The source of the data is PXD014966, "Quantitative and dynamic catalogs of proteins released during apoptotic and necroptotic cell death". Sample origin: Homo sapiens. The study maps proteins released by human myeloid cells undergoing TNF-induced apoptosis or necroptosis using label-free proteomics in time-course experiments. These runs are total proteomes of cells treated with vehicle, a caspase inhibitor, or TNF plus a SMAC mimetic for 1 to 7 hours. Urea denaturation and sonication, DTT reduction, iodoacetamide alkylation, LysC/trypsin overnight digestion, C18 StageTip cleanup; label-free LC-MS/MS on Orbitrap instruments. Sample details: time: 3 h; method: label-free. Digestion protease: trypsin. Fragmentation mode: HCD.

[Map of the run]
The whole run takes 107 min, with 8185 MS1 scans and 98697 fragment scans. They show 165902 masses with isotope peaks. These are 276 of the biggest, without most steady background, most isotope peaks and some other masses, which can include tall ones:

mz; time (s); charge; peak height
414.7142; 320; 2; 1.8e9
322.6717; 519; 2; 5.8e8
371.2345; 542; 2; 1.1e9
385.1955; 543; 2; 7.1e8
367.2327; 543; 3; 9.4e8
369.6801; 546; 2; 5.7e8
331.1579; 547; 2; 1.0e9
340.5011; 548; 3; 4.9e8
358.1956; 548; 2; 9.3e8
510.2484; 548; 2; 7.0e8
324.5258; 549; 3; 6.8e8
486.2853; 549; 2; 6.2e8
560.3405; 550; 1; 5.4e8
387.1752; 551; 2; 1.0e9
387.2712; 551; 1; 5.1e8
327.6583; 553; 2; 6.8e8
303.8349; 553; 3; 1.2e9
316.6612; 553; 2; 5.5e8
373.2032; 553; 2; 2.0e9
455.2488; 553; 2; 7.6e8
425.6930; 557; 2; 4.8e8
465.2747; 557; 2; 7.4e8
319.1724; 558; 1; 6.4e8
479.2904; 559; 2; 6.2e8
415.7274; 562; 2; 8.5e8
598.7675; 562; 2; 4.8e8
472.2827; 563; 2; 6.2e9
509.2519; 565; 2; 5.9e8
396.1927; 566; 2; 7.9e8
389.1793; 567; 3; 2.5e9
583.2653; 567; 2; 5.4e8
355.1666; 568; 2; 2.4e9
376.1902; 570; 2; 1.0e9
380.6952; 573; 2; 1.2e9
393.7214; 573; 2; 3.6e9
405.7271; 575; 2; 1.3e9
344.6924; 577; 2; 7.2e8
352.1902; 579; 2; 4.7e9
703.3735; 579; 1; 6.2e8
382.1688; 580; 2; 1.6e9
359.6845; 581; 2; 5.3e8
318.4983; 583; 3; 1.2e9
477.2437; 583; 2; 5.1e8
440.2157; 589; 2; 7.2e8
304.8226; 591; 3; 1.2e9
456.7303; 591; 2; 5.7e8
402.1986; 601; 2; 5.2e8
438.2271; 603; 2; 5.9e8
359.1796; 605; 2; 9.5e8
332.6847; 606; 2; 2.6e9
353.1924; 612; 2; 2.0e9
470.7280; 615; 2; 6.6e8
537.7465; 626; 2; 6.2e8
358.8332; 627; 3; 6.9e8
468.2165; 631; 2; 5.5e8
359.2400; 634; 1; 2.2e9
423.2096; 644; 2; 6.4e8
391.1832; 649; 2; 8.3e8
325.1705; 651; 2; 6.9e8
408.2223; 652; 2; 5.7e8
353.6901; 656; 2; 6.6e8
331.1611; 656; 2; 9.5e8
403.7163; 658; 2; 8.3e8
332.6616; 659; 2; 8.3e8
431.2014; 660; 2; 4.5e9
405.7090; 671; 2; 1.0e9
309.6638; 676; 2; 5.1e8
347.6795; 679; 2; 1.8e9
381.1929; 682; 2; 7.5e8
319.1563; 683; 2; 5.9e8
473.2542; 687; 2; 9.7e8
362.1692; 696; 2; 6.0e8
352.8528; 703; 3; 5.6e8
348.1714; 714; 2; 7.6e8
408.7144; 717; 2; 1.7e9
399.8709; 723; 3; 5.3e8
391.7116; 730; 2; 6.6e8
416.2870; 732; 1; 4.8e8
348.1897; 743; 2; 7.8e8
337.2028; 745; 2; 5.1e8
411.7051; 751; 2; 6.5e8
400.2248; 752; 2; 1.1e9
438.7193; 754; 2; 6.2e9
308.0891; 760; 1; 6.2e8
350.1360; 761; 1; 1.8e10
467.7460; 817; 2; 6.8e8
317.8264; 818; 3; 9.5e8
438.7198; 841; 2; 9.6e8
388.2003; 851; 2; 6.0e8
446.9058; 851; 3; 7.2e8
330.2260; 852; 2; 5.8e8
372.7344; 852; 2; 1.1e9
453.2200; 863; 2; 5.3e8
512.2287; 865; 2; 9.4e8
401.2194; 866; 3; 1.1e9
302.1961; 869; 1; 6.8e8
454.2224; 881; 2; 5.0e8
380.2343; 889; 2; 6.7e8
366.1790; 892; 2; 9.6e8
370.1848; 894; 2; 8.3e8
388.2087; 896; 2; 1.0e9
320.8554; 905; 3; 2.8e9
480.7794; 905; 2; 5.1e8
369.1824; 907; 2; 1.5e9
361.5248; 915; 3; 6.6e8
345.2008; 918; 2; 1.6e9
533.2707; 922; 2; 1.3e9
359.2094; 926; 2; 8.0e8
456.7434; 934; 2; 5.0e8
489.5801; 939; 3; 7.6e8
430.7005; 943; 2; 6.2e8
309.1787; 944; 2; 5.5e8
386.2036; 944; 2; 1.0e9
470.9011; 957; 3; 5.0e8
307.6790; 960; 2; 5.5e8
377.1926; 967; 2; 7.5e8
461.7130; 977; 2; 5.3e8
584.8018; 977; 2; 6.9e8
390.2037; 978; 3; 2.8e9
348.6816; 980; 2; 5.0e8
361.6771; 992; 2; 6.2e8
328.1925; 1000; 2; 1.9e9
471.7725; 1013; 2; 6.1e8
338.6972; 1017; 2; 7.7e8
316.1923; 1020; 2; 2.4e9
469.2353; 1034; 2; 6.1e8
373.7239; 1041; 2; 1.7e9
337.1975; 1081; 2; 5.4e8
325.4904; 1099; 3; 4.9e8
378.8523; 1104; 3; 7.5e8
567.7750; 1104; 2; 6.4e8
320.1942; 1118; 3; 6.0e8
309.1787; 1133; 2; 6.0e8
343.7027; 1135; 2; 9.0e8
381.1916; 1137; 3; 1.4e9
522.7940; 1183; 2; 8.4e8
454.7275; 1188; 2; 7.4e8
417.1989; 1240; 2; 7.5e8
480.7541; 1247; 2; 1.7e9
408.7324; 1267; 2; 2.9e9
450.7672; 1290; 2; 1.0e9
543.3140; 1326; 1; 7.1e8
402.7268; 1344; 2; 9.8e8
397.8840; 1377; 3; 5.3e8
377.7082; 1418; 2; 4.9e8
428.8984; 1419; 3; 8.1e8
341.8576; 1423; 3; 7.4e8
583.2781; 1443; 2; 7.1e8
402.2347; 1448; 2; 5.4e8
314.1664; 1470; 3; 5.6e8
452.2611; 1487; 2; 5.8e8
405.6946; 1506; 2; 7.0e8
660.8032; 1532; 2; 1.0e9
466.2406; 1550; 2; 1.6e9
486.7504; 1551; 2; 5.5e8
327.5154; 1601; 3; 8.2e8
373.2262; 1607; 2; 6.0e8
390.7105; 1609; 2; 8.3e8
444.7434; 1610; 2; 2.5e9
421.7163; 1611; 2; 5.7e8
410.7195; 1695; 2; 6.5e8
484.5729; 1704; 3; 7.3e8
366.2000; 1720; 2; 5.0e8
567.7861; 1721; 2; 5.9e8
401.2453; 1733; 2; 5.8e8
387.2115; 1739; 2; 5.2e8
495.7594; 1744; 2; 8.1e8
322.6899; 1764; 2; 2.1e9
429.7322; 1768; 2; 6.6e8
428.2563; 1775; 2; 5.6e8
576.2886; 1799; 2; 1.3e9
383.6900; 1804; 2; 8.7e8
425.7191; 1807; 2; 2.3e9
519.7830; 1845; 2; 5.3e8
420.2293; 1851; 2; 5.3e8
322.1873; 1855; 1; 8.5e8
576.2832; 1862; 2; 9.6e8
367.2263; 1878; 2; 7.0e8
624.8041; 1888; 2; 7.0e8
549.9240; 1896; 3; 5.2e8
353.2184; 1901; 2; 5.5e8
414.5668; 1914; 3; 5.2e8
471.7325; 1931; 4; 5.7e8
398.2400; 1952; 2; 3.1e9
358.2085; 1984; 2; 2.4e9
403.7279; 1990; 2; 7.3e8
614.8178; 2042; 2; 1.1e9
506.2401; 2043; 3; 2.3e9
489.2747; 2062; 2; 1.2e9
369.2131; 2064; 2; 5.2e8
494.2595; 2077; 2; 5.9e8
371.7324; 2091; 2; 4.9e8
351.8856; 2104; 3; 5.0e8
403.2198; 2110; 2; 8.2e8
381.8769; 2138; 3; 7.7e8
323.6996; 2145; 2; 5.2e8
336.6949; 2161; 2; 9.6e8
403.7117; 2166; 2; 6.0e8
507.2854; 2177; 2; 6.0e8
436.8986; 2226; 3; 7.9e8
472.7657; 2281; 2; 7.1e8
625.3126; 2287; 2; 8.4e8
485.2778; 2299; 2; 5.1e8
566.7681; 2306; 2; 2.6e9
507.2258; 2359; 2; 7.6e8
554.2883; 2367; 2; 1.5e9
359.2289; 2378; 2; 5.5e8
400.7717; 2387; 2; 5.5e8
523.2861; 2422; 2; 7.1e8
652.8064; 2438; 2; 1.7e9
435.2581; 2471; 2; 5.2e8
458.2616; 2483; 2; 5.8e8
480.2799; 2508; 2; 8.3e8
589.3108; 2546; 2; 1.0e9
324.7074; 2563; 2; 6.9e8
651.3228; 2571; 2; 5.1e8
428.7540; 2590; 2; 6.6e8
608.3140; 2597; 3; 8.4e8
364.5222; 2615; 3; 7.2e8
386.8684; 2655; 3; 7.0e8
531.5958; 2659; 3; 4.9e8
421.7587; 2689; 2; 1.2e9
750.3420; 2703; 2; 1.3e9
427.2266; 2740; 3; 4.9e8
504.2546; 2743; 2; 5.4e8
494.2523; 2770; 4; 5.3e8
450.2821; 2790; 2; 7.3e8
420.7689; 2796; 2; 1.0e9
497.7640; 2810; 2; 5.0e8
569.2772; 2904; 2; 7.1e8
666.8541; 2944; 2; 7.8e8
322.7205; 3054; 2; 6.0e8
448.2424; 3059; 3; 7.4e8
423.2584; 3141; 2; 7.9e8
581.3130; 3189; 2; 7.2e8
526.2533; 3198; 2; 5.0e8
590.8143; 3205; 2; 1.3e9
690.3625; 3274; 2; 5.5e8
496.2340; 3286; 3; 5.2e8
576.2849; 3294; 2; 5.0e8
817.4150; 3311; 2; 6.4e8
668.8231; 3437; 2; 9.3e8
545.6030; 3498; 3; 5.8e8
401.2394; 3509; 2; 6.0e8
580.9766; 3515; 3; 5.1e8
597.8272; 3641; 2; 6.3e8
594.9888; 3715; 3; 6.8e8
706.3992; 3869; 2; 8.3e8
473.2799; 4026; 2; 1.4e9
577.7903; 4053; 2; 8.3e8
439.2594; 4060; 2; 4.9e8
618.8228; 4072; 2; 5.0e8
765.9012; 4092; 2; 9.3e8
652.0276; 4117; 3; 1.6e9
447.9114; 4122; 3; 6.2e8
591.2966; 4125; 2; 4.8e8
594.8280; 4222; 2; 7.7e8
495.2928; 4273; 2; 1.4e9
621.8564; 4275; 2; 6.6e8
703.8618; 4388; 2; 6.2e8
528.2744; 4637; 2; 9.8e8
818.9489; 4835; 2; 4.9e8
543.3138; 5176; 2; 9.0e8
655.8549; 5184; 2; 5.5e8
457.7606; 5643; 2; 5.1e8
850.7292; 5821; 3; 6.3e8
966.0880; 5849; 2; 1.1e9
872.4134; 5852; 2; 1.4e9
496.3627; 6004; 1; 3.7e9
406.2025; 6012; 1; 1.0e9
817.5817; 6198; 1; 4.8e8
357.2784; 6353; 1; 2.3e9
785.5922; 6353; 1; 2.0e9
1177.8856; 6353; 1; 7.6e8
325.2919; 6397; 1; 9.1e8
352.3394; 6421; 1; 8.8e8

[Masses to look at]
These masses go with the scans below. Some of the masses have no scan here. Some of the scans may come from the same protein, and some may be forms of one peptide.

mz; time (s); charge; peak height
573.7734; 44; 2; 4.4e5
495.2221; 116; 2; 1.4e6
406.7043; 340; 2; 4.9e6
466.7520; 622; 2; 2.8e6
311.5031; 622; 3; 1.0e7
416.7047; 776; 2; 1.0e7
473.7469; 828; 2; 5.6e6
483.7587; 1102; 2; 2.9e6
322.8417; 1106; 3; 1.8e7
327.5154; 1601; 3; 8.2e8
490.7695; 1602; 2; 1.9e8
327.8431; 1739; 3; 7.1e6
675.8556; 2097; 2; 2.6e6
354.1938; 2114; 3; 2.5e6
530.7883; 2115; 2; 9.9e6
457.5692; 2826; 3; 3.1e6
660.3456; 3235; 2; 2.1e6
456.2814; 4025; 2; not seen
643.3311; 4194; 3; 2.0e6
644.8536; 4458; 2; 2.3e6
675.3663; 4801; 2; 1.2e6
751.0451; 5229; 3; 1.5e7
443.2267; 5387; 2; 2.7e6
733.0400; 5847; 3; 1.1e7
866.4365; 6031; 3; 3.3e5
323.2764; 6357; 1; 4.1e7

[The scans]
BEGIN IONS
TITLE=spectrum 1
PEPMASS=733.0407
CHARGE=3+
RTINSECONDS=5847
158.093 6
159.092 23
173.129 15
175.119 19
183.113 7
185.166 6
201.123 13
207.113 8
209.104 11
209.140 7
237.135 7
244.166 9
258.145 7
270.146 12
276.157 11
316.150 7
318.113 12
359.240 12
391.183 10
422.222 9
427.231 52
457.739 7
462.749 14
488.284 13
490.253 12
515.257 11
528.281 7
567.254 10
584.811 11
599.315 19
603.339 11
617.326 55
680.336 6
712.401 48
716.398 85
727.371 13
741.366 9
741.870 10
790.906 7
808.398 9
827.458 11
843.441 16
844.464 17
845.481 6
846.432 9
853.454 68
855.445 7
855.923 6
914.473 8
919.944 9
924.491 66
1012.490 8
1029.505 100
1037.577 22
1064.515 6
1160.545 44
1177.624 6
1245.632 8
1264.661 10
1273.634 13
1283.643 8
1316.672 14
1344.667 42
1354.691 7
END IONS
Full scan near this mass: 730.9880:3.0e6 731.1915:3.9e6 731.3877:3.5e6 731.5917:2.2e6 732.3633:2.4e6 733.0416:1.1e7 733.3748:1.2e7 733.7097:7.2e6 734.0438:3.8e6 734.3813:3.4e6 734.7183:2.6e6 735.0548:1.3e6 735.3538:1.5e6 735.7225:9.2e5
Best match: RLEEALMADMLAHVEELAR (99%)
Fragment matches:
  175.12 y1
  359.24 y3
  488.28 y4
  617.33 y5
  716.40 y6
  853.45 y7
  427.23 y7 2+
  924.49 y8
  462.75 y8 2+
  1037.58 y9
  584.81 y10 2+
  1283.64 y11
  1354.69 y12
  528.28 b4
  599.32 b5
  712.40 b6
  843.44 b7
  422.22 b7 2+
  914.47 b8
  457.74 b8 2+
  1029.51 b9
  515.26 b9 2+
  1160.55 b10
  1273.63 b11
  1344.67 b12
  741.37 b13 2+
  790.91 b14 2+
  919.94 b16 2+
  158.09 y1-NH3
  1245.63 a11
  1316.67 a12
  727.37 p-NH3 3+
  209.10 internal-AH
  209.14 internal-HV-CO
  237.14 internal-HV
  318.11 internal-MAD
  741.87 b13 2+ M+1

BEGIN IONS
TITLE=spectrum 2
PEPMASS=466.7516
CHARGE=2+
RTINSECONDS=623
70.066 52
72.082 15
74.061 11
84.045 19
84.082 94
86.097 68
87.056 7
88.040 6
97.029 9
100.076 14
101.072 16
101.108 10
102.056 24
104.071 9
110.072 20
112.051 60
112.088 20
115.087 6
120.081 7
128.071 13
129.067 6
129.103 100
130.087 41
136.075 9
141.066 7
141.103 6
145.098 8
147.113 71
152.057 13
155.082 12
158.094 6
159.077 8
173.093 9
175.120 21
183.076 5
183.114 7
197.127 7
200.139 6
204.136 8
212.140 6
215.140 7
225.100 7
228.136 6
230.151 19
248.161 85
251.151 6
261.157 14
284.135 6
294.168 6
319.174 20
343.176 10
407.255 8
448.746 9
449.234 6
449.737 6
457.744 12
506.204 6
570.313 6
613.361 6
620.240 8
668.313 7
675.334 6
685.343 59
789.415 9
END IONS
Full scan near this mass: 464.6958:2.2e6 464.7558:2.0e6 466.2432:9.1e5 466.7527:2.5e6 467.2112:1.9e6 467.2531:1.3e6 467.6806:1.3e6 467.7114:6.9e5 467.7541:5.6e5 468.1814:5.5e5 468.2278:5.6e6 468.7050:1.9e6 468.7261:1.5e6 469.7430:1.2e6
Best match: RHIYDTK (99%)
Fragment matches:
  147.11 y1
  248.16 y2
  294.17 b2
  407.26 b3
  570.31 b4
  685.34 b5
  343.18 b5 2+
  129.10 y1-H2O
  130.09 y1-NH3
  230.15 y2-H2O
  668.31 b5-NH3
  457.74 p-H2O 2+
  74.06 imm T
  84.08 imm K-NH3
  86.10 imm L/I
  88.04 imm D
  101.11 imm K
  110.07 imm H
  112.09 imm R-NH3
  136.08 imm Y

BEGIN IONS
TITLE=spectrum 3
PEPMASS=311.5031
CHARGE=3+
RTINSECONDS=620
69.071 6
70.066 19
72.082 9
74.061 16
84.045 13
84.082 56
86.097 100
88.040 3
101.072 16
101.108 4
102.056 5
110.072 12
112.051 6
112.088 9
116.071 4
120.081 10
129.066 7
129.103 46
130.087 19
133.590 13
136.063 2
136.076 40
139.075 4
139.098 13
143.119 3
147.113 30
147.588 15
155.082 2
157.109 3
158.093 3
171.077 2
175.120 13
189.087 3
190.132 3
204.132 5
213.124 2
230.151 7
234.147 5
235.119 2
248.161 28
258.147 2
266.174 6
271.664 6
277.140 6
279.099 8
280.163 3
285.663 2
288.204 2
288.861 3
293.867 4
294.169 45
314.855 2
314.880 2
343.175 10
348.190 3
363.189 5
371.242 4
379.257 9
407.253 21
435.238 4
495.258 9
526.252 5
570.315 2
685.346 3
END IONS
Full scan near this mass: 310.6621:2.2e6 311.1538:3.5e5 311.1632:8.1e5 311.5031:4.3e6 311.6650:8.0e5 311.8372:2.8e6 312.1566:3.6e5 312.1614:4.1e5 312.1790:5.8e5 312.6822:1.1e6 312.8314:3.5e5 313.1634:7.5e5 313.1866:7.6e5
The same neutral mass as scan 2, in a different charge state and at about the same time. The peaks in common include scan 2's b2, b3, b4, b5, b5 2+, y1 and y2.
Best match: RHIYDTK (99%)
Fragment matches:
  147.11 y1
  74.06 y1 2+
  248.16 y2
  363.19 y3
  526.25 y4
  294.17 b2
  147.59 b2 2+
  407.25 b3
  204.13 b3 2+
  570.32 b4
  285.66 b4 2+
  685.35 b5
  343.18 b5 2+
  129.10 y1-H2O
  130.09 y1-NH3
  230.15 y2-H2O
  116.07 y2-NH3 2+
  277.14 b2-NH3
  139.08 b2-NH3 2+
  266.17 a2
  379.26 a3
  279.10 internal-YD
  84.08 imm K-NH3
  86.10 imm L/I
  88.04 imm D
  101.11 imm K
  110.07 imm H
  112.09 imm R-NH3
  136.08 imm Y

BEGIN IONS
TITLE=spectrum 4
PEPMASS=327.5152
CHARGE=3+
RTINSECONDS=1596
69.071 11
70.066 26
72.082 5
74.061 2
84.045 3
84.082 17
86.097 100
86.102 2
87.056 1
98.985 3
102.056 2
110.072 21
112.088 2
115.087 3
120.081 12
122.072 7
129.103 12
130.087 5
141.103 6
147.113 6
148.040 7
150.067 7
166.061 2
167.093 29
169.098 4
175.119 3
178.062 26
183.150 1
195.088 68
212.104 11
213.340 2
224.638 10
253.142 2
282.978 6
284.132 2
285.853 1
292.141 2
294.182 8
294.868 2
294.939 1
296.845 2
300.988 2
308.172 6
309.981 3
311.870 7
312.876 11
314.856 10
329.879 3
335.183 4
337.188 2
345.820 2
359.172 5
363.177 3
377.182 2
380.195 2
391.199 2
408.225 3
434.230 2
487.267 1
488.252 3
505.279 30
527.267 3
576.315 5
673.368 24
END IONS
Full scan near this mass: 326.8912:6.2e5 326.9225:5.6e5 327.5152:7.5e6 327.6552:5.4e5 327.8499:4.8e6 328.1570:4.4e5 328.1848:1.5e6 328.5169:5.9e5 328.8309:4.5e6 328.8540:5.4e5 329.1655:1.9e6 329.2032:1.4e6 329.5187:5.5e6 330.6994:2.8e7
Best match: IGHPAPNFK (99%)
Fragment matches:
  147.11 y1
  74.06 y1 2+
  294.18 y2
  408.23 y3
  505.28 y4
  253.14 y4 2+
  576.32 y5
  673.37 y6
  337.19 y6 2+
  434.23 y8 2+
  308.17 b3
  129.10 y1-H2O
  130.09 y1-NH3
  391.20 y3-NH3
  487.27 y4-H2O
  488.25 y4-NH3
  141.10 internal-PA-CO
  167.09 internal-GH-CO
  169.10 internal-PA
  195.09 internal-GH
  212.10 internal-PN
  292.14 internal-GHP
  359.17 internal-PNF
  363.18 internal-GHPA
  380.20 internal-PAPN
  70.07 imm P
  84.08 imm K-NH3
  86.10 imm L/I
  87.06 imm N
  110.07 imm H
  120.08 imm F

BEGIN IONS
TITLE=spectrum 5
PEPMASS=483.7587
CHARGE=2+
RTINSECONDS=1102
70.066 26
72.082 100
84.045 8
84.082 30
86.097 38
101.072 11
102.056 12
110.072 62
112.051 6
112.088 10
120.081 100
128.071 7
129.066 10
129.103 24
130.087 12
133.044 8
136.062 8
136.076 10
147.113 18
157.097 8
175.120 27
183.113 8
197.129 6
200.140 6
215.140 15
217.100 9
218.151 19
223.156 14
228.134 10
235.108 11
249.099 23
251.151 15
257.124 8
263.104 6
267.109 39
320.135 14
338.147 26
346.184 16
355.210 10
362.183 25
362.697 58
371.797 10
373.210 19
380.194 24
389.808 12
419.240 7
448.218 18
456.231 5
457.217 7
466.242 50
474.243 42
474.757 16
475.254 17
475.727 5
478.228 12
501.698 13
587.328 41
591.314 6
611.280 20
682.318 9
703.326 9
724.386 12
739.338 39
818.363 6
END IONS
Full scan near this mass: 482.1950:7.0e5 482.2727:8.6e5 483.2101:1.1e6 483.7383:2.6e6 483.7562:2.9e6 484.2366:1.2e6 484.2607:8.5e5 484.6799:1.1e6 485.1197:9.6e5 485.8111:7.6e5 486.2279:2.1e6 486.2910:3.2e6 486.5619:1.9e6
Best match: ELHIQGNR (99%)
Fragment matches:
  175.12 y1
  346.18 y3
  474.24 y4
  587.33 y5
  724.39 y6
  362.70 y6 2+
  419.24 y7 2+
  380.19 b3
  456.23 y4-H2O
  457.22 y4-NH3
  362.18 b3-H2O
  102.06 a1
  215.14 a2
  474.76 p-H2O 2+
  84.05 imm E-H2O
  86.10 imm L/I
  101.07 imm Q
  110.07 imm H
  112.09 imm R-NH3
  475.25 p-H2O 2+ M+1
Probably co-isolated: GAVGAYGSER (2+, m/z 483.73): b2 129.07, b3 228.13, y4 448.22, y5 611.28, y6 682.32, y7 739.34

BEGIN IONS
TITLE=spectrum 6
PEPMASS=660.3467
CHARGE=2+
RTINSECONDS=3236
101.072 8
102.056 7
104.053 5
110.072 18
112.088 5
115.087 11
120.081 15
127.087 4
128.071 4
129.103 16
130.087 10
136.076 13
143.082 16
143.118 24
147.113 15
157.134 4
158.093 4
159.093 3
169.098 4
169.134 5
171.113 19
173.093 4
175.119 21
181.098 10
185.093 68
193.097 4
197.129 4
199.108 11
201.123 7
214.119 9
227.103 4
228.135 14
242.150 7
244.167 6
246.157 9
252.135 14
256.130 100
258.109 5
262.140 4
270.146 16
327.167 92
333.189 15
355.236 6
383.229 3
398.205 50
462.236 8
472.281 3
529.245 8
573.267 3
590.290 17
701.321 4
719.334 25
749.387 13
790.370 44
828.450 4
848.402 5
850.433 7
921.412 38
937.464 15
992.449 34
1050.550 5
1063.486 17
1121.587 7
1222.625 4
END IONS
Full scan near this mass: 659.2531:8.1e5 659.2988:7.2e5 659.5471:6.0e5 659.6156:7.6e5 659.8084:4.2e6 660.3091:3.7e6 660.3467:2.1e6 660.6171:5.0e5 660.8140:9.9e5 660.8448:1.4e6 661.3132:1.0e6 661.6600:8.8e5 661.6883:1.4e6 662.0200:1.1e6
Best match: PTALSTPSFSSPK (99%)
Fragment matches:
  147.11 y1
  244.17 y2
  749.39 y7
  850.43 y8
  937.46 y9
  1050.55 y10
  1121.59 y11
  1222.63 y12
  199.11 b2
  270.15 b3
  383.23 b4
  129.10 y1-H2O
  130.09 y1-NH3
  181.10 b2-H2O
  252.14 b3-H2O
  171.11 a2
  242.15 a3
  355.24 a4
  120.08 imm F

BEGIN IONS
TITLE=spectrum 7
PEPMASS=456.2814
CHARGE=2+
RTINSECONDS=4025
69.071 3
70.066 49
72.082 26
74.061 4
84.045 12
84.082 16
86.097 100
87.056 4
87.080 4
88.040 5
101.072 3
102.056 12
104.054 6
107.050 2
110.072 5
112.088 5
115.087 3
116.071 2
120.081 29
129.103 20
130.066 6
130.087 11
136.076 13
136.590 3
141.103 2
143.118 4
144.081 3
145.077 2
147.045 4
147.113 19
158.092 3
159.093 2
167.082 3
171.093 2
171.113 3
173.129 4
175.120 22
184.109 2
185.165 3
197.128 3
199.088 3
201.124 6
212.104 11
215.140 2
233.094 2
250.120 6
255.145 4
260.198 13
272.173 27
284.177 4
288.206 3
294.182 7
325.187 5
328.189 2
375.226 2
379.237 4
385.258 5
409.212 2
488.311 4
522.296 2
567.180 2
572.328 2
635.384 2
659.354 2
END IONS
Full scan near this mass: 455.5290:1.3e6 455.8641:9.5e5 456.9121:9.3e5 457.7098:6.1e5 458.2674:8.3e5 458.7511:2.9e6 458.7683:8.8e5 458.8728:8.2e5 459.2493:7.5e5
Best match: PNLVLDIK (70%); else PNLVLDLK (5%)
Mass alone cannot separate the I and L versions.
Fragment matches, assuming the first:
  147.11 y1
  260.20 y2
  375.23 y3
  488.31 y4
  212.10 b2
  325.19 b3
  129.10 y1-H2O
  130.09 y1-NH3
  184.11 a2
  328.19 internal-VLD
  70.07 imm P
  72.08 imm V
  84.08 imm K-NH3
  86.10 imm L/I
  87.06 imm N
  88.04 imm D

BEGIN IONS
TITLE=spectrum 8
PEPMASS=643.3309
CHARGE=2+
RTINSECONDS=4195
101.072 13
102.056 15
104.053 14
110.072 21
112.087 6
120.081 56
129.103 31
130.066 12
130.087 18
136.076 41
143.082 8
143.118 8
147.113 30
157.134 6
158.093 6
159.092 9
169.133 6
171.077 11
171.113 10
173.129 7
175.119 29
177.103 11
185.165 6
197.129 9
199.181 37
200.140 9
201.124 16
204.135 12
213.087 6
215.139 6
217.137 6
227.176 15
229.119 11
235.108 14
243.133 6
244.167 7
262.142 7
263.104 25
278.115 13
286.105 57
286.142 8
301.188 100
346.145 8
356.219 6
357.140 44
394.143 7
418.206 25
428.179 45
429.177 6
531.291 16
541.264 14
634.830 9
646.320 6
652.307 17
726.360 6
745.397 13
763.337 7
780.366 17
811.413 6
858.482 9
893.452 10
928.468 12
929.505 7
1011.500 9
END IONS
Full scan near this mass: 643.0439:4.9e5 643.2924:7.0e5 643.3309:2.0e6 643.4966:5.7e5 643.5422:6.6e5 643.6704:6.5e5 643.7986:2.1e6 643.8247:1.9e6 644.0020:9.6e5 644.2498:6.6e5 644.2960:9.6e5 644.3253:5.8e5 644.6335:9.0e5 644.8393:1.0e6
Best match: TGKMLM[+15.9949]SKMNK as its M+1 isotope (25%); else TGKMLMSKM[+15.9949]NK as its M+1 isotope (5%)
Positional isomers that this scan does not fully resolve.
Fragment matches, assuming the first:
  147.11 y1
  418.21 b4
  531.29 b5
  893.45 b8
  129.10 y1-H2O
  130.09 y1-NH3
  104.05 imm M

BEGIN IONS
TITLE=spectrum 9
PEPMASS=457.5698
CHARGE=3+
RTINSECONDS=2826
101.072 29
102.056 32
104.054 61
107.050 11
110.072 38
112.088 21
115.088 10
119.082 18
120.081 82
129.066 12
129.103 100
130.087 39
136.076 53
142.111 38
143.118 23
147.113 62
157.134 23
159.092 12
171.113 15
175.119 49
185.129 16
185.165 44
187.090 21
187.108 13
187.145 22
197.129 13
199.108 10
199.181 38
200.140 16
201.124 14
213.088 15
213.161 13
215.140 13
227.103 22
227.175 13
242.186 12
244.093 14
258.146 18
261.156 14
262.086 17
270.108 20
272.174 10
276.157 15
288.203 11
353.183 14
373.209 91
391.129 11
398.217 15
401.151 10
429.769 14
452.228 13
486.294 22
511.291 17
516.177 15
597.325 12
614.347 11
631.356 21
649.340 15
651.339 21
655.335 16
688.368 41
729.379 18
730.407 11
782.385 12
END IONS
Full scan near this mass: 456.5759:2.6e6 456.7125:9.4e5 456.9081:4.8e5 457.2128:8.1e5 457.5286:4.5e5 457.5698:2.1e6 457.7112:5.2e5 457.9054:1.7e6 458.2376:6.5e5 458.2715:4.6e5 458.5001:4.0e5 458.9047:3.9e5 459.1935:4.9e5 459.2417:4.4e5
Best match: KLPDGMDQLPEK (99%)
Fragment matches:
  147.11 y1
  276.16 y2
  373.21 y3
  187.11 y3 2+
  486.29 y4
  614.35 y5
  729.38 y6
  242.19 b2
  511.29 b5
  129.10 y1-H2O
  130.09 y1-NH3
  258.15 y2-H2O
  597.33 y5-NH3
  270.11 internal-PDG
  401.15 internal-PDGM
  516.18 internal-PDGMD
  101.07 imm Q
  102.06 imm E
  104.05 imm M

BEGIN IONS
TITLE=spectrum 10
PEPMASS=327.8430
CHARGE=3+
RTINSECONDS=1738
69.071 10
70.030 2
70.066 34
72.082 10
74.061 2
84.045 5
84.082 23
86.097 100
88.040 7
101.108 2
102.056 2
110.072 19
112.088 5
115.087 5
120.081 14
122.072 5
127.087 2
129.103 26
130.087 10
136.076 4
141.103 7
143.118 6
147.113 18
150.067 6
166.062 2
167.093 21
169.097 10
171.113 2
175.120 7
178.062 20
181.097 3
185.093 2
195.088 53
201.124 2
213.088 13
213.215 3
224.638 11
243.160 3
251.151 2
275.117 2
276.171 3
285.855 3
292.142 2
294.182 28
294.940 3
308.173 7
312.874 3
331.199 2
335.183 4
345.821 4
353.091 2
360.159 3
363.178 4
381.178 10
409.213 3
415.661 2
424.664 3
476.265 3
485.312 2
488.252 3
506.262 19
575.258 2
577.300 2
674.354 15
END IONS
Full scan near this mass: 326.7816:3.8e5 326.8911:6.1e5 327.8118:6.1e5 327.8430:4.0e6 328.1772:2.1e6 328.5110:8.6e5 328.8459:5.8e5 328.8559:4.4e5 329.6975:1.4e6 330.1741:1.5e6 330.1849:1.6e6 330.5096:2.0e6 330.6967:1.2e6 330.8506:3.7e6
Relative to scan 4, the neutral mass is about 0.98 Da heavier. Shared peaks include scan 4's b3, y1, y1 2+ and y2. Shifted by that mass: scan 4's y3 to 409.21, y4 to 506.26, y5 to 577.30, y6 to 674.35.
Best match: IGHPAPN[+0.9840]FK (99%)
Fragment matches:
  147.11 y1
  74.06 y1 2+
  294.18 y2
  409.21 y3
  506.26 y4
  577.30 y5
  674.35 y6
  171.11 b2
  308.17 b3
  476.27 b5
  129.10 y1-H2O
  130.09 y1-NH3
  276.17 y2-H2O
  488.25 y4-H2O
  143.12 a2
  141.10 internal-PA-CO
  167.09 internal-GH-CO
  169.10 internal-PA
  185.09 internal-PN[+0.9840]-CO
  195.09 internal-GH
  213.09 internal-PN[+0.9840]
  292.14 internal-GHP
  360.16 internal-PN[+0.9840]F
  363.18 internal-GHPA
  381.18 internal-PAPN[+0.9840]
  70.07 imm P
  84.08 imm K-NH3
  86.10 imm L/I
  101.11 imm K
  110.07 imm H
  120.08 imm F

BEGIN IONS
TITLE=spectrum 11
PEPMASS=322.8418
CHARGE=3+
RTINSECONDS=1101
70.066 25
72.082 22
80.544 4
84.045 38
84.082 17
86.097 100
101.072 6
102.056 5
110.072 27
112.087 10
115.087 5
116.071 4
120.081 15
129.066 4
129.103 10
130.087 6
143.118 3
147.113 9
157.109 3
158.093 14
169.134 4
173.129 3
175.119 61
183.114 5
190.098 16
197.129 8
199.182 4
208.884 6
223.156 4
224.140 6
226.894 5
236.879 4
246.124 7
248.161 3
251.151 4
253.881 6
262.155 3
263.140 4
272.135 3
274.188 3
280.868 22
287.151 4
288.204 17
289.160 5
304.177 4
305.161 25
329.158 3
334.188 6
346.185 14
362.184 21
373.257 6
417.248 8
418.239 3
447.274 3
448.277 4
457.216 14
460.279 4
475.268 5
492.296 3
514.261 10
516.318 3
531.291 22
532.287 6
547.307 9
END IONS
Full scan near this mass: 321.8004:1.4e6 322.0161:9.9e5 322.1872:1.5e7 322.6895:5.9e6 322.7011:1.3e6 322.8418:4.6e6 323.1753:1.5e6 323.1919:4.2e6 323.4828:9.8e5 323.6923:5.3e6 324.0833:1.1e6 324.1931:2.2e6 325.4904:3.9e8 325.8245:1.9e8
Best match: ELHIQGNR (90%)
Fragment matches:
  175.12 y1
  289.16 y2
  346.19 y3
  157.11 y1-H2O
  158.09 y1-NH3
  272.14 y2-NH3
  329.16 y3-NH3
  457.22 y4-NH3
  362.18 b3-H2O
  475.27 b4-H2O
  102.06 a1
  492.30 internal-LHIQ
  84.05 imm E-H2O
  86.10 imm L/I
  101.07 imm Q
  110.07 imm H
  112.09 imm R-NH3

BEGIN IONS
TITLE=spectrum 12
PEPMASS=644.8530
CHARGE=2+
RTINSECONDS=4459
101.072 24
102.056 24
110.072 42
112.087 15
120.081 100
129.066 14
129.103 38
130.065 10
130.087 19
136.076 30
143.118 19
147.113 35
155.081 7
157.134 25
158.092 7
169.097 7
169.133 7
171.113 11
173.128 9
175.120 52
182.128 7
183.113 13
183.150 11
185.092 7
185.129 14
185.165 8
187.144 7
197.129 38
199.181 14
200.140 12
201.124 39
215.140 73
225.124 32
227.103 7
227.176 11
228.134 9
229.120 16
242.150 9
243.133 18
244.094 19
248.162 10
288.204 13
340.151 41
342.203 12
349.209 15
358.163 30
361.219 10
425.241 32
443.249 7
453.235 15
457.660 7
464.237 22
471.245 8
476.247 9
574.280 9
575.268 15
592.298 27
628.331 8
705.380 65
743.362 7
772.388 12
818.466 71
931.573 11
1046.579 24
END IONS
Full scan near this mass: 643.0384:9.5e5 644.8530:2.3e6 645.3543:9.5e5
Best match: ELDILLQDTTK (99%)
Fragment matches:
  147.11 y1
  248.16 y2
  349.21 y3
  464.24 y4
  592.30 y5
  705.38 y6
  818.47 y7
  1046.58 y9
  243.13 b2
  358.16 b3
  471.25 b4
  129.10 y1-H2O
  130.09 y1-NH3
  574.28 y5-H2O
  575.27 y5-NH3
  225.12 b2-H2O
  340.15 b3-H2O
  453.24 b4-H2O
  102.06 a1
  215.14 a2
  443.25 a4
  199.18 internal-IL-CO
  201.12 internal-LD-CO
  227.18 internal-IL
  229.12 internal-LD
  242.15 internal-LQ
  244.09 internal-QD
  342.20 internal-LDI
  101.07 imm Q

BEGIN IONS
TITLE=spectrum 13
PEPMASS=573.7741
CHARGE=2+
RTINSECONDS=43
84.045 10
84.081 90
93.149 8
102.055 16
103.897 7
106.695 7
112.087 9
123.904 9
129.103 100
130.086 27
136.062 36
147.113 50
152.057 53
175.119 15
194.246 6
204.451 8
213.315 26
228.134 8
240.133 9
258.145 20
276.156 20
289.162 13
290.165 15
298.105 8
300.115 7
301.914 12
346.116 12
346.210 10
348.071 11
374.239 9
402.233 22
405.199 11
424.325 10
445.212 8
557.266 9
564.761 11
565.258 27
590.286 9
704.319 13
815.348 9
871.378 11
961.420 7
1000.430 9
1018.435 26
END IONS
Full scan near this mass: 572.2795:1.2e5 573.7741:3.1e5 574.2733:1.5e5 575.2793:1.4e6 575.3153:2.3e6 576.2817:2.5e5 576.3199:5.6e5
Best match: KGEQNGQEEK (99%)
Fragment matches:
  147.11 y1
  276.16 y2
  405.20 y3
  590.29 y5
  704.32 y6
  961.42 y8
  1018.44 y9
  557.27 b5
  871.38 b8
  1000.43 b9
  129.10 y1-H2O
  130.09 y1-NH3
  258.15 y2-H2O
  815.35 y7-NH3
  564.76 p-H2O 2+
  565.26 p-NH3 2+
  84.05 imm E-H2O
  84.08 imm K-NH3
  102.06 imm E

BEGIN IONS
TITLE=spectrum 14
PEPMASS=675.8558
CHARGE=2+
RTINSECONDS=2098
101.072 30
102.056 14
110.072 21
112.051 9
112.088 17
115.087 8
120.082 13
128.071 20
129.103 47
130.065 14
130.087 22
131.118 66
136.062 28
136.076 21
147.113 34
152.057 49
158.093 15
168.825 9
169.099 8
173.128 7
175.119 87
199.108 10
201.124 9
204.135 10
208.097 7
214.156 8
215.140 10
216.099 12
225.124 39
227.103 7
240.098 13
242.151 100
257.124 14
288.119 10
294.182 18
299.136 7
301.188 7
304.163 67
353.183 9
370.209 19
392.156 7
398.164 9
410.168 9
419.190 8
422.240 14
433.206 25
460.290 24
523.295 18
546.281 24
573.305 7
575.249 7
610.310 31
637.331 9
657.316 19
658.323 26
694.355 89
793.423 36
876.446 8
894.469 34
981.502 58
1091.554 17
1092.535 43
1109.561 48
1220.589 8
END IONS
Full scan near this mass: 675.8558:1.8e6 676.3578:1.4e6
Best match: IQQSTVGNTGAFK (99%)
Fragment matches:
  147.11 y1
  294.18 y2
  422.24 y4
  637.33 y6
  694.36 y7
  793.42 y8
  894.47 y9
  981.50 y10
  1109.56 y11
  242.15 b2
  370.21 b3
  129.10 y1-H2O
  130.09 y1-NH3
  1091.55 y11-H2O
  1092.54 y11-NH3
  546.28 y11-H2O 2+
  1220.59 y12-NH3
  610.31 y12-H2O 2+
  225.12 b2-NH3
  353.18 b3-NH3
  214.16 a2
  173.13 internal-TV-CO
  201.12 internal-TV
  216.10 internal-QS
  257.12 internal-QQ
  101.07 imm Q
  120.08 imm F

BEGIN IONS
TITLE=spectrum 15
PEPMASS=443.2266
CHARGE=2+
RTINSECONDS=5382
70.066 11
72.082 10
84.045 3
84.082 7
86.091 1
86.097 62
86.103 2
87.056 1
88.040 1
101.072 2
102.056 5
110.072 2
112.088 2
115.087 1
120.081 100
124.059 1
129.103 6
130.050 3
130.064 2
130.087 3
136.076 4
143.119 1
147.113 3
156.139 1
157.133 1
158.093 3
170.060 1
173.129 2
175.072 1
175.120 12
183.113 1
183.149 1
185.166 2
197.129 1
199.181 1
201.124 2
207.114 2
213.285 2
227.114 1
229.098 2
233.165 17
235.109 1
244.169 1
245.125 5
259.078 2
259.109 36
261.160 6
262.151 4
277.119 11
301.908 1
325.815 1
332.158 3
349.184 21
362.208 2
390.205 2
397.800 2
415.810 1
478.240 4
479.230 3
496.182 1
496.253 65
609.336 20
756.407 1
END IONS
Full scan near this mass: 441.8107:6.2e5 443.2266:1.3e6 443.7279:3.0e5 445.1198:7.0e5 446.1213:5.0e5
Best match: [+42.0106]-SFLFSSR (99%)
Fragment matches:
  175.12 y1
  262.15 y2
  349.18 y3
  496.25 y4
  609.34 y5
  756.41 y6
  130.05 b1
  277.12 b2
  390.21 b3
  158.09 y1-NH3
  245.13 y2-NH3
  332.16 y3-NH3
  478.24 y4-H2O
  479.23 y4-NH3
  259.11 b2-H2O
  102.06 a1
  362.21 a3
  175.07 internal-SS
  207.11 internal-FS-CO
  233.17 internal-FL-CO
  235.11 internal-FS
  261.16 internal-FL
  86.10 imm L/I
  112.09 imm R-NH3
  120.08 imm F

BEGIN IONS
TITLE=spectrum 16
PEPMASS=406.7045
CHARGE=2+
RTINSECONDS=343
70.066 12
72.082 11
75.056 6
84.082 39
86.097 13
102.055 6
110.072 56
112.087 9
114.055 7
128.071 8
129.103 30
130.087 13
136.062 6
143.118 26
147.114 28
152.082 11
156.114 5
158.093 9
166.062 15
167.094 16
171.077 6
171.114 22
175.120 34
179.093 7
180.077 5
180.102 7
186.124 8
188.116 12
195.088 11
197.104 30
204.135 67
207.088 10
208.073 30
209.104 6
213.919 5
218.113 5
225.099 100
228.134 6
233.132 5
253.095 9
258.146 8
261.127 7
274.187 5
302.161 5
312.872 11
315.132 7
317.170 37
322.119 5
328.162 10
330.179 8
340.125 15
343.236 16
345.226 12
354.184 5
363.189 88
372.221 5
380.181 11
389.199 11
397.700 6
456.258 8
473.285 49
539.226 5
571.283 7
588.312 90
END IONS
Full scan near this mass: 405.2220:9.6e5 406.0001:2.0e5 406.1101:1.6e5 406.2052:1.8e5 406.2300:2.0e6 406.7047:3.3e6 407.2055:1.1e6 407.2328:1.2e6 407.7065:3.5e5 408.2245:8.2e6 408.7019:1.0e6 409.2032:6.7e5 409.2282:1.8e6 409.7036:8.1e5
Best match: SHDQAVR (99%)
Fragment matches:
  175.12 y1
  274.19 y2
  345.23 y3
  473.29 y4
  588.31 y5
  363.19 y6 2+
  225.10 b2
  340.13 b3
  539.23 b5
  158.09 y1-NH3
  456.26 y4-NH3
  571.28 y5-NH3
  354.18 y6-H2O 2+
  207.09 b2-H2O
  322.12 b3-H2O
  197.10 a2
  397.70 p-H2O 2+
  143.12 internal-AV-CO
  171.11 internal-AV
  253.10 internal-HD
  315.13 internal-DQA
  72.08 imm V
  110.07 imm H
  112.09 imm R-NH3

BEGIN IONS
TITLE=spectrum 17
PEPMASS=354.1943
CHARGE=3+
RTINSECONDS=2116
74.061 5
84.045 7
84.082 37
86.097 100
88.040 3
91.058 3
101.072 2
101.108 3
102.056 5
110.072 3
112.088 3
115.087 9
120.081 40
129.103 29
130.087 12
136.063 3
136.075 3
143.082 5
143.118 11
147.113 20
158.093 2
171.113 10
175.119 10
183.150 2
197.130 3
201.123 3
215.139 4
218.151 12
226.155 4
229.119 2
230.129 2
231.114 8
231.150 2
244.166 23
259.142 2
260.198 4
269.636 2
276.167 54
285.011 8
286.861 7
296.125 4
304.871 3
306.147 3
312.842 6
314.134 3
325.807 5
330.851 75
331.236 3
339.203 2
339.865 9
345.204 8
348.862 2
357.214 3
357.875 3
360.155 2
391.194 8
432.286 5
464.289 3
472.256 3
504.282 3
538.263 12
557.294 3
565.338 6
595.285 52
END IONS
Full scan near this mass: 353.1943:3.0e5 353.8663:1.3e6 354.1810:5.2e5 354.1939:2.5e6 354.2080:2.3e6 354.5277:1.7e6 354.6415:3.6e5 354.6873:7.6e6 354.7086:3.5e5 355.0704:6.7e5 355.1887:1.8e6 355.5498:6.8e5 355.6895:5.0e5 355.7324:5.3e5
Best match: KVEFPTDPK (95%)
Fragment matches:
  147.11 y1
  74.06 y1 2+
  244.17 y2
  557.29 y5
  357.21 b3
  504.28 b4
  129.10 y1-H2O
  130.09 y1-NH3
  226.16 y2-H2O
  339.20 b3-H2O
  101.11 a1
  84.05 imm E-H2O
  84.08 imm K-NH3
  88.04 imm D
  102.06 imm E
  120.08 imm F

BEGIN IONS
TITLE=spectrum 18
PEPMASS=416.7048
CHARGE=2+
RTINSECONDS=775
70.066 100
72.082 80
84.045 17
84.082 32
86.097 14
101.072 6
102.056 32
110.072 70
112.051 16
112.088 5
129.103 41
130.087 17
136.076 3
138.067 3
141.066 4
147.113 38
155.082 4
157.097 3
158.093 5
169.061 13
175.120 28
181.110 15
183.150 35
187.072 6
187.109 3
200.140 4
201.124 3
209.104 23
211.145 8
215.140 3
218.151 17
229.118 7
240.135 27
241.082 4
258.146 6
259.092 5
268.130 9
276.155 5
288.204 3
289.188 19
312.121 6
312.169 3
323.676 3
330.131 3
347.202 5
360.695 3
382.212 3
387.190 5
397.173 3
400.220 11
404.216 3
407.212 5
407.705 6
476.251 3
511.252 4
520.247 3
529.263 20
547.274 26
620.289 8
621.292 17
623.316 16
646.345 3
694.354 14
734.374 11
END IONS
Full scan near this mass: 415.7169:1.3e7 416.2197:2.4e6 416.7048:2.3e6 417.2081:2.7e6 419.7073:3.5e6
Best match: EGVEEAAK (99%)
Fragment matches:
  147.11 y1
  218.15 y2
  289.19 y3
  547.27 y5
  646.35 y6
  323.68 y6 2+
  187.07 b2
  129.10 y1-H2O
  130.09 y1-NH3
  200.14 y2-H2O
  201.12 y2-NH3
  400.22 y4-H2O
  529.26 y5-H2O
  169.06 b2-H2O
  268.13 b3-H2O
  397.17 b4-H2O
  102.06 a1
  258.15 a3
  407.71 p-H2O 2+
  312.12 internal-EEA-H2O
  330.13 internal-EEA
  72.08 imm V
  84.05 imm E-H2O
  84.08 imm K-NH3

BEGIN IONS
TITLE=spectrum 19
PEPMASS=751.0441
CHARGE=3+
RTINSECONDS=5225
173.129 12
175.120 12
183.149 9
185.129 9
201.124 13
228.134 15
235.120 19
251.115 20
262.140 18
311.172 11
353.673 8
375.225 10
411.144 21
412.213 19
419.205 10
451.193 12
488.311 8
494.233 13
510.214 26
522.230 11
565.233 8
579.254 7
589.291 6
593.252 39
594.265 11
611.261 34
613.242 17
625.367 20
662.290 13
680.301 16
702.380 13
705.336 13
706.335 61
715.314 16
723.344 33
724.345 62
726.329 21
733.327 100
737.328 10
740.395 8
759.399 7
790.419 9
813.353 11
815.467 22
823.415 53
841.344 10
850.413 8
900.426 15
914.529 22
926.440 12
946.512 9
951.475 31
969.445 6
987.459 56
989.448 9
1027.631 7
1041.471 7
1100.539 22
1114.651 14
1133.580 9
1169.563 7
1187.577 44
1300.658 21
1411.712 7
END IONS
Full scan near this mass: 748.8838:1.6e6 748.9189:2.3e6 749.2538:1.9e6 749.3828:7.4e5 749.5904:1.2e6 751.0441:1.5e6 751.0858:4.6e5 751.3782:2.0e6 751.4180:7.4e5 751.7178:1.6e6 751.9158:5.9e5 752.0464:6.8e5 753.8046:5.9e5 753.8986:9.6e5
Best match: [+42.0106]-AHC[+57.0215]VTLVQLSISC[+57.0215]DHLIDK (99%)
Fragment matches:
  262.14 y2
  375.23 y3
  488.31 y4
  625.37 y5
  740.40 y6
  900.43 y7
  987.46 y8
  494.23 y8 2+
  1100.54 y9
  1187.58 y10
  1300.66 y11
  251.12 b2
  411.14 b3
  510.21 b4
  611.26 b5
  724.35 b6
  823.42 b7
  412.21 b7 2+
  951.48 b8
  969.45 y8-H2O
  1169.56 y10-H2O
  593.25 b5-H2O
  706.34 b6-H2O
  353.67 b6-H2O 2+
  1133.58 b10-H2O
  173.13 internal-VT-CO
  201.12 internal-VT
  228.13 internal-VQ

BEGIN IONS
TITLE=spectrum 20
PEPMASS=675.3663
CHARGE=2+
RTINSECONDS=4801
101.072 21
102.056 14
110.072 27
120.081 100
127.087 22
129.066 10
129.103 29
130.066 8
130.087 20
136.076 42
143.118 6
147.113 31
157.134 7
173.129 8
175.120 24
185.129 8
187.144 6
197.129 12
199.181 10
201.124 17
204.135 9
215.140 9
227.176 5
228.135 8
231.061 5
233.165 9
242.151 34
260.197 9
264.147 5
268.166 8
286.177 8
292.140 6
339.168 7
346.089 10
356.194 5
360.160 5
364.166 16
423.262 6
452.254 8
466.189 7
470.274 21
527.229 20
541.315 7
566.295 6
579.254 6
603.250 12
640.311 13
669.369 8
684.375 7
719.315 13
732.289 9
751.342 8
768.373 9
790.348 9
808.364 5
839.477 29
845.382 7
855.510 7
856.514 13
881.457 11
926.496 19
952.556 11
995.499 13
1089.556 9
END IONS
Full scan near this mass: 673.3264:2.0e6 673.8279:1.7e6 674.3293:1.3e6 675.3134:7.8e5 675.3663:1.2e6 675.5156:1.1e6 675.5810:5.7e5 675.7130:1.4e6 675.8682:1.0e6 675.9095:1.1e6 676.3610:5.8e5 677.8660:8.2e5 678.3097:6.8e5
Best match: GALLNLQIYC[+57.0215]GK (99%)
Fragment matches:
  147.11 y1
  204.14 y2
  364.17 y3
  527.23 y4
  640.31 y5
  768.37 y6
  881.46 y7
  995.50 y8
  129.07 b2
  242.15 b3
  129.10 y1-H2O
  130.09 y1-NH3
  751.34 y6-NH3
  452.25 b5-NH3
  101.07 a2
  356.19 internal-NLQ
  136.08 imm Y
Probably co-isolated: LATLLGLQAPPTR (2+, m/z 675.91): y1 175.12, b2 185.13, b3 286.18, y4 470.27, y6 669.37, y8 839.48, y9 952.56

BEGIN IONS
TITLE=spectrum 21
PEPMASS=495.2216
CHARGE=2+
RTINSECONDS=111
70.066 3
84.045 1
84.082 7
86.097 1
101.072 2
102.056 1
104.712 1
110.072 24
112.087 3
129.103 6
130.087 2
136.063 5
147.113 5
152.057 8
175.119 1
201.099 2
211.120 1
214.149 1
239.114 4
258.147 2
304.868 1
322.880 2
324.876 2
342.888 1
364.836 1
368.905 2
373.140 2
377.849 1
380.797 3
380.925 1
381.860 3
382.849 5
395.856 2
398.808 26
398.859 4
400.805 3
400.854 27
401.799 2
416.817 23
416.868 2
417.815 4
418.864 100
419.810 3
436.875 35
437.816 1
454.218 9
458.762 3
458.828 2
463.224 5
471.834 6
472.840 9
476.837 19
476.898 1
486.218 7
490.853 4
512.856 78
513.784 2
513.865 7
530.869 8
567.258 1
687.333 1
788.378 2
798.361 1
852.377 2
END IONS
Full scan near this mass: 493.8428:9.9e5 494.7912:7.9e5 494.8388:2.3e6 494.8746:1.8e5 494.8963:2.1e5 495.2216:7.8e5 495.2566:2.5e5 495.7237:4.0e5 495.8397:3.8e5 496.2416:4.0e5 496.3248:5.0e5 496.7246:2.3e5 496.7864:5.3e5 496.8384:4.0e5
Best match: HTQEAM[+15.9949]EK (90%)
Fragment matches:
  147.11 y1
  852.38 y7
  239.11 b2
  567.26 b5
  129.10 y1-H2O
  130.09 y1-NH3
  258.15 y2-H2O
  687.33 y6-CH4SO
  788.38 y7-CH4SO
  211.12 a2
  463.22 p-CH4SO 2+
  486.22 p-H2O 2+
  84.05 imm E-H2O
  84.08 imm K-NH3
  101.07 imm Q
  102.06 imm E
  110.07 imm H

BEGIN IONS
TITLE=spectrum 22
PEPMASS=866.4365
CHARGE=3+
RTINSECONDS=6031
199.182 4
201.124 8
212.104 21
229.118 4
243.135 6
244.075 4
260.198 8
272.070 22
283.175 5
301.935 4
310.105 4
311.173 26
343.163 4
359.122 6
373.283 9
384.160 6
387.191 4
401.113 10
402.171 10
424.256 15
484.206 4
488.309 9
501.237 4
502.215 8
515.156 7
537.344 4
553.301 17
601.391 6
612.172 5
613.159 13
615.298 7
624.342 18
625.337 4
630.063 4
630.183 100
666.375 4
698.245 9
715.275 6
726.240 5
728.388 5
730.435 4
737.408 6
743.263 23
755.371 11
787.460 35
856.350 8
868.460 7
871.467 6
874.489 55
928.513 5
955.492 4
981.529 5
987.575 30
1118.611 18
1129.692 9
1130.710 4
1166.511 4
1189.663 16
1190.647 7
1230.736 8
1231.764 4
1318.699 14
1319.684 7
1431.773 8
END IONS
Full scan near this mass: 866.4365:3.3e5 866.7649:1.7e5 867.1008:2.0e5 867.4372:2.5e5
Best match: [-17.0265]-QC[+57.0215]ENDIIPNVLEAMISGELDILK (99%)
Fragment matches:
  260.20 y2
  373.28 y3
  488.31 y4
  601.39 y5
  730.44 y6
  787.46 y7
  874.49 y8
  987.58 y9
  1118.61 y10
  1189.66 y11
  1318.70 y12
  1431.77 y13
  871.47 y16 2+
  272.07 b2
  401.11 b3
  515.16 b4
  630.18 b5
  743.26 b6
  856.35 b7
  1166.51 b10
  612.17 b5-H2O
  613.16 b5-NH3
  726.24 b6-NH3
  244.08 a2
  715.28 a6
  201.12 internal-IS
  212.10 internal-PN
  229.12 internal-DI
  243.14 internal-LE
  311.17 internal-PNV
  343.16 internal-NDI
  359.12 internal-END
  387.19 internal-ISGE
  424.26 internal-IPNV
  553.30 internal-PNVLE

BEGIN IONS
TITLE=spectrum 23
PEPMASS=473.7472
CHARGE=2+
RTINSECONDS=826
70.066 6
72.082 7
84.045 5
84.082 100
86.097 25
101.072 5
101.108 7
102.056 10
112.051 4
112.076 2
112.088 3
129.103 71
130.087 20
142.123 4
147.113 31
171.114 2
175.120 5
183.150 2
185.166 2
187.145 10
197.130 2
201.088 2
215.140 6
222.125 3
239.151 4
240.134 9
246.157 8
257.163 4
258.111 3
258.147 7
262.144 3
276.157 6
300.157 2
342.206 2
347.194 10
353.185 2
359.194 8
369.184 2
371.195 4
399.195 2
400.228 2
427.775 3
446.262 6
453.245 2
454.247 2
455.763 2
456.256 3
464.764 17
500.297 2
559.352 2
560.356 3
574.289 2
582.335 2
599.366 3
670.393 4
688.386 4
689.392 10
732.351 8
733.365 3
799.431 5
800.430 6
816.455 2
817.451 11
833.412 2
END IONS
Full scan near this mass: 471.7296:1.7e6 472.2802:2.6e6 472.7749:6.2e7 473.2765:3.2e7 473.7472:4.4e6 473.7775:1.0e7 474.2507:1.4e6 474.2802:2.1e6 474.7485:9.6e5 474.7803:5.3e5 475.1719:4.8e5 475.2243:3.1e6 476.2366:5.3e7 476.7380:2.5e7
Best match: LTSATNPDK (90%); else EQERKEK (5%)
Different peptides fit this precursor.
Fragment matches, assuming the first:
  147.11 y1
  262.14 y2
  359.19 y3
  574.29 y5
  732.35 y7
  833.41 y8
  215.14 b2
  129.10 y1-H2O
  130.09 y1-NH3
  197.13 b2-H2O
  187.15 a2
  70.07 imm P
  84.08 imm K-NH3
  86.10 imm L/I
  101.11 imm K
Probably co-isolated: KQEIVAEK (2+, m/z 472.77): b2 257.16, y2 276.16, y3 347.19, y4 446.26, y6 688.39, y7 816.46

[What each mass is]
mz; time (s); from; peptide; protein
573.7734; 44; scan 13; KGEQNGQEEK; SMAD3
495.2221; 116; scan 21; HTQEAM[+15.9949]EK; VAV1
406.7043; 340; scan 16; SHDQAVR; LTA4H
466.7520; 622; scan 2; RHIYDTK; CNN2
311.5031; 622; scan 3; RHIYDTK; CNN2
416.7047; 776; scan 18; EGVEEAAK; TIMM44
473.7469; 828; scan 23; LTSATNPDK; PIK3CG
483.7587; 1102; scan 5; ELHIQGNR; RSU1
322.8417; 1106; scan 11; ELHIQGNR; RSU1
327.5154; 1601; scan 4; IGHPAPNFK; PRDX1
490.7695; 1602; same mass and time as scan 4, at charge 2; IGHPAPNFK; PRDX1
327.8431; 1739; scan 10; IGHPAPN[+0.9840]FK; PRDX1
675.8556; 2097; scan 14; IQQSTVGNTGAFK; PIK3CG
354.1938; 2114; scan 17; KVEFPTDPK; CRYBG1
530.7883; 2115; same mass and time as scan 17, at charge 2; KVEFPTDPK; CRYBG1
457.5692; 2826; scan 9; KLPDGMDQLPEK; MORC3
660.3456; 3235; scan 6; PTALSTPSFSSPK; MORC3
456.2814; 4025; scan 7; PNLVLDIK (uncertain); CRYBG1 (or a close relative), if the peptide is right
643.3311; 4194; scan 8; TGKMLM[+15.9949]SKMNK as its M+1 isotope (only a guess); MBD3, if the peptide is right
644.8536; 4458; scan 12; ELDILLQDTTK; CHMP7
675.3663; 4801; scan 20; GALLNLQIYC[+57.0215]GK; PIK3CG
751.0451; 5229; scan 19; [+42.0106]-AHC[+57.0215]VTLVQLSISC[+57.0215]DHLIDK; CPNE1
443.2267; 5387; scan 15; [+42.0106]-SFLFSSR; MOB1A
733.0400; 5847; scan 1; RLEEALMADMLAHVEELAR; MBD3
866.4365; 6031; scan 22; [-17.0265]-QC[+57.0215]ENDIIPNVLEAMISGELDILK; TIMM44
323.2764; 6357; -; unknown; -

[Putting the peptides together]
- Scans 6 and 9: 2 peptides of MORC family CW-type zinc finger protein 3 (MORC3, Q14149). These scans cover residues 421-432 and 493-505 of its 939 residues.
- Scans 14, 20 and 23: 3 peptides of Phosphatidylinositol 4,5-bisphosphate 3-kinase catalytic subunit gamma isoform (PIK3CG, P48736). These scans cover residues 426-437, 502-510 and 891-903 of its 1102 residues.
- Scans 18 and 22: 2 peptides of Mitochondrial import inner membrane translocase subunit TIM44 (TIMM44, O43615). These scans cover residues 147-154 and 318-340 of its 452 residues.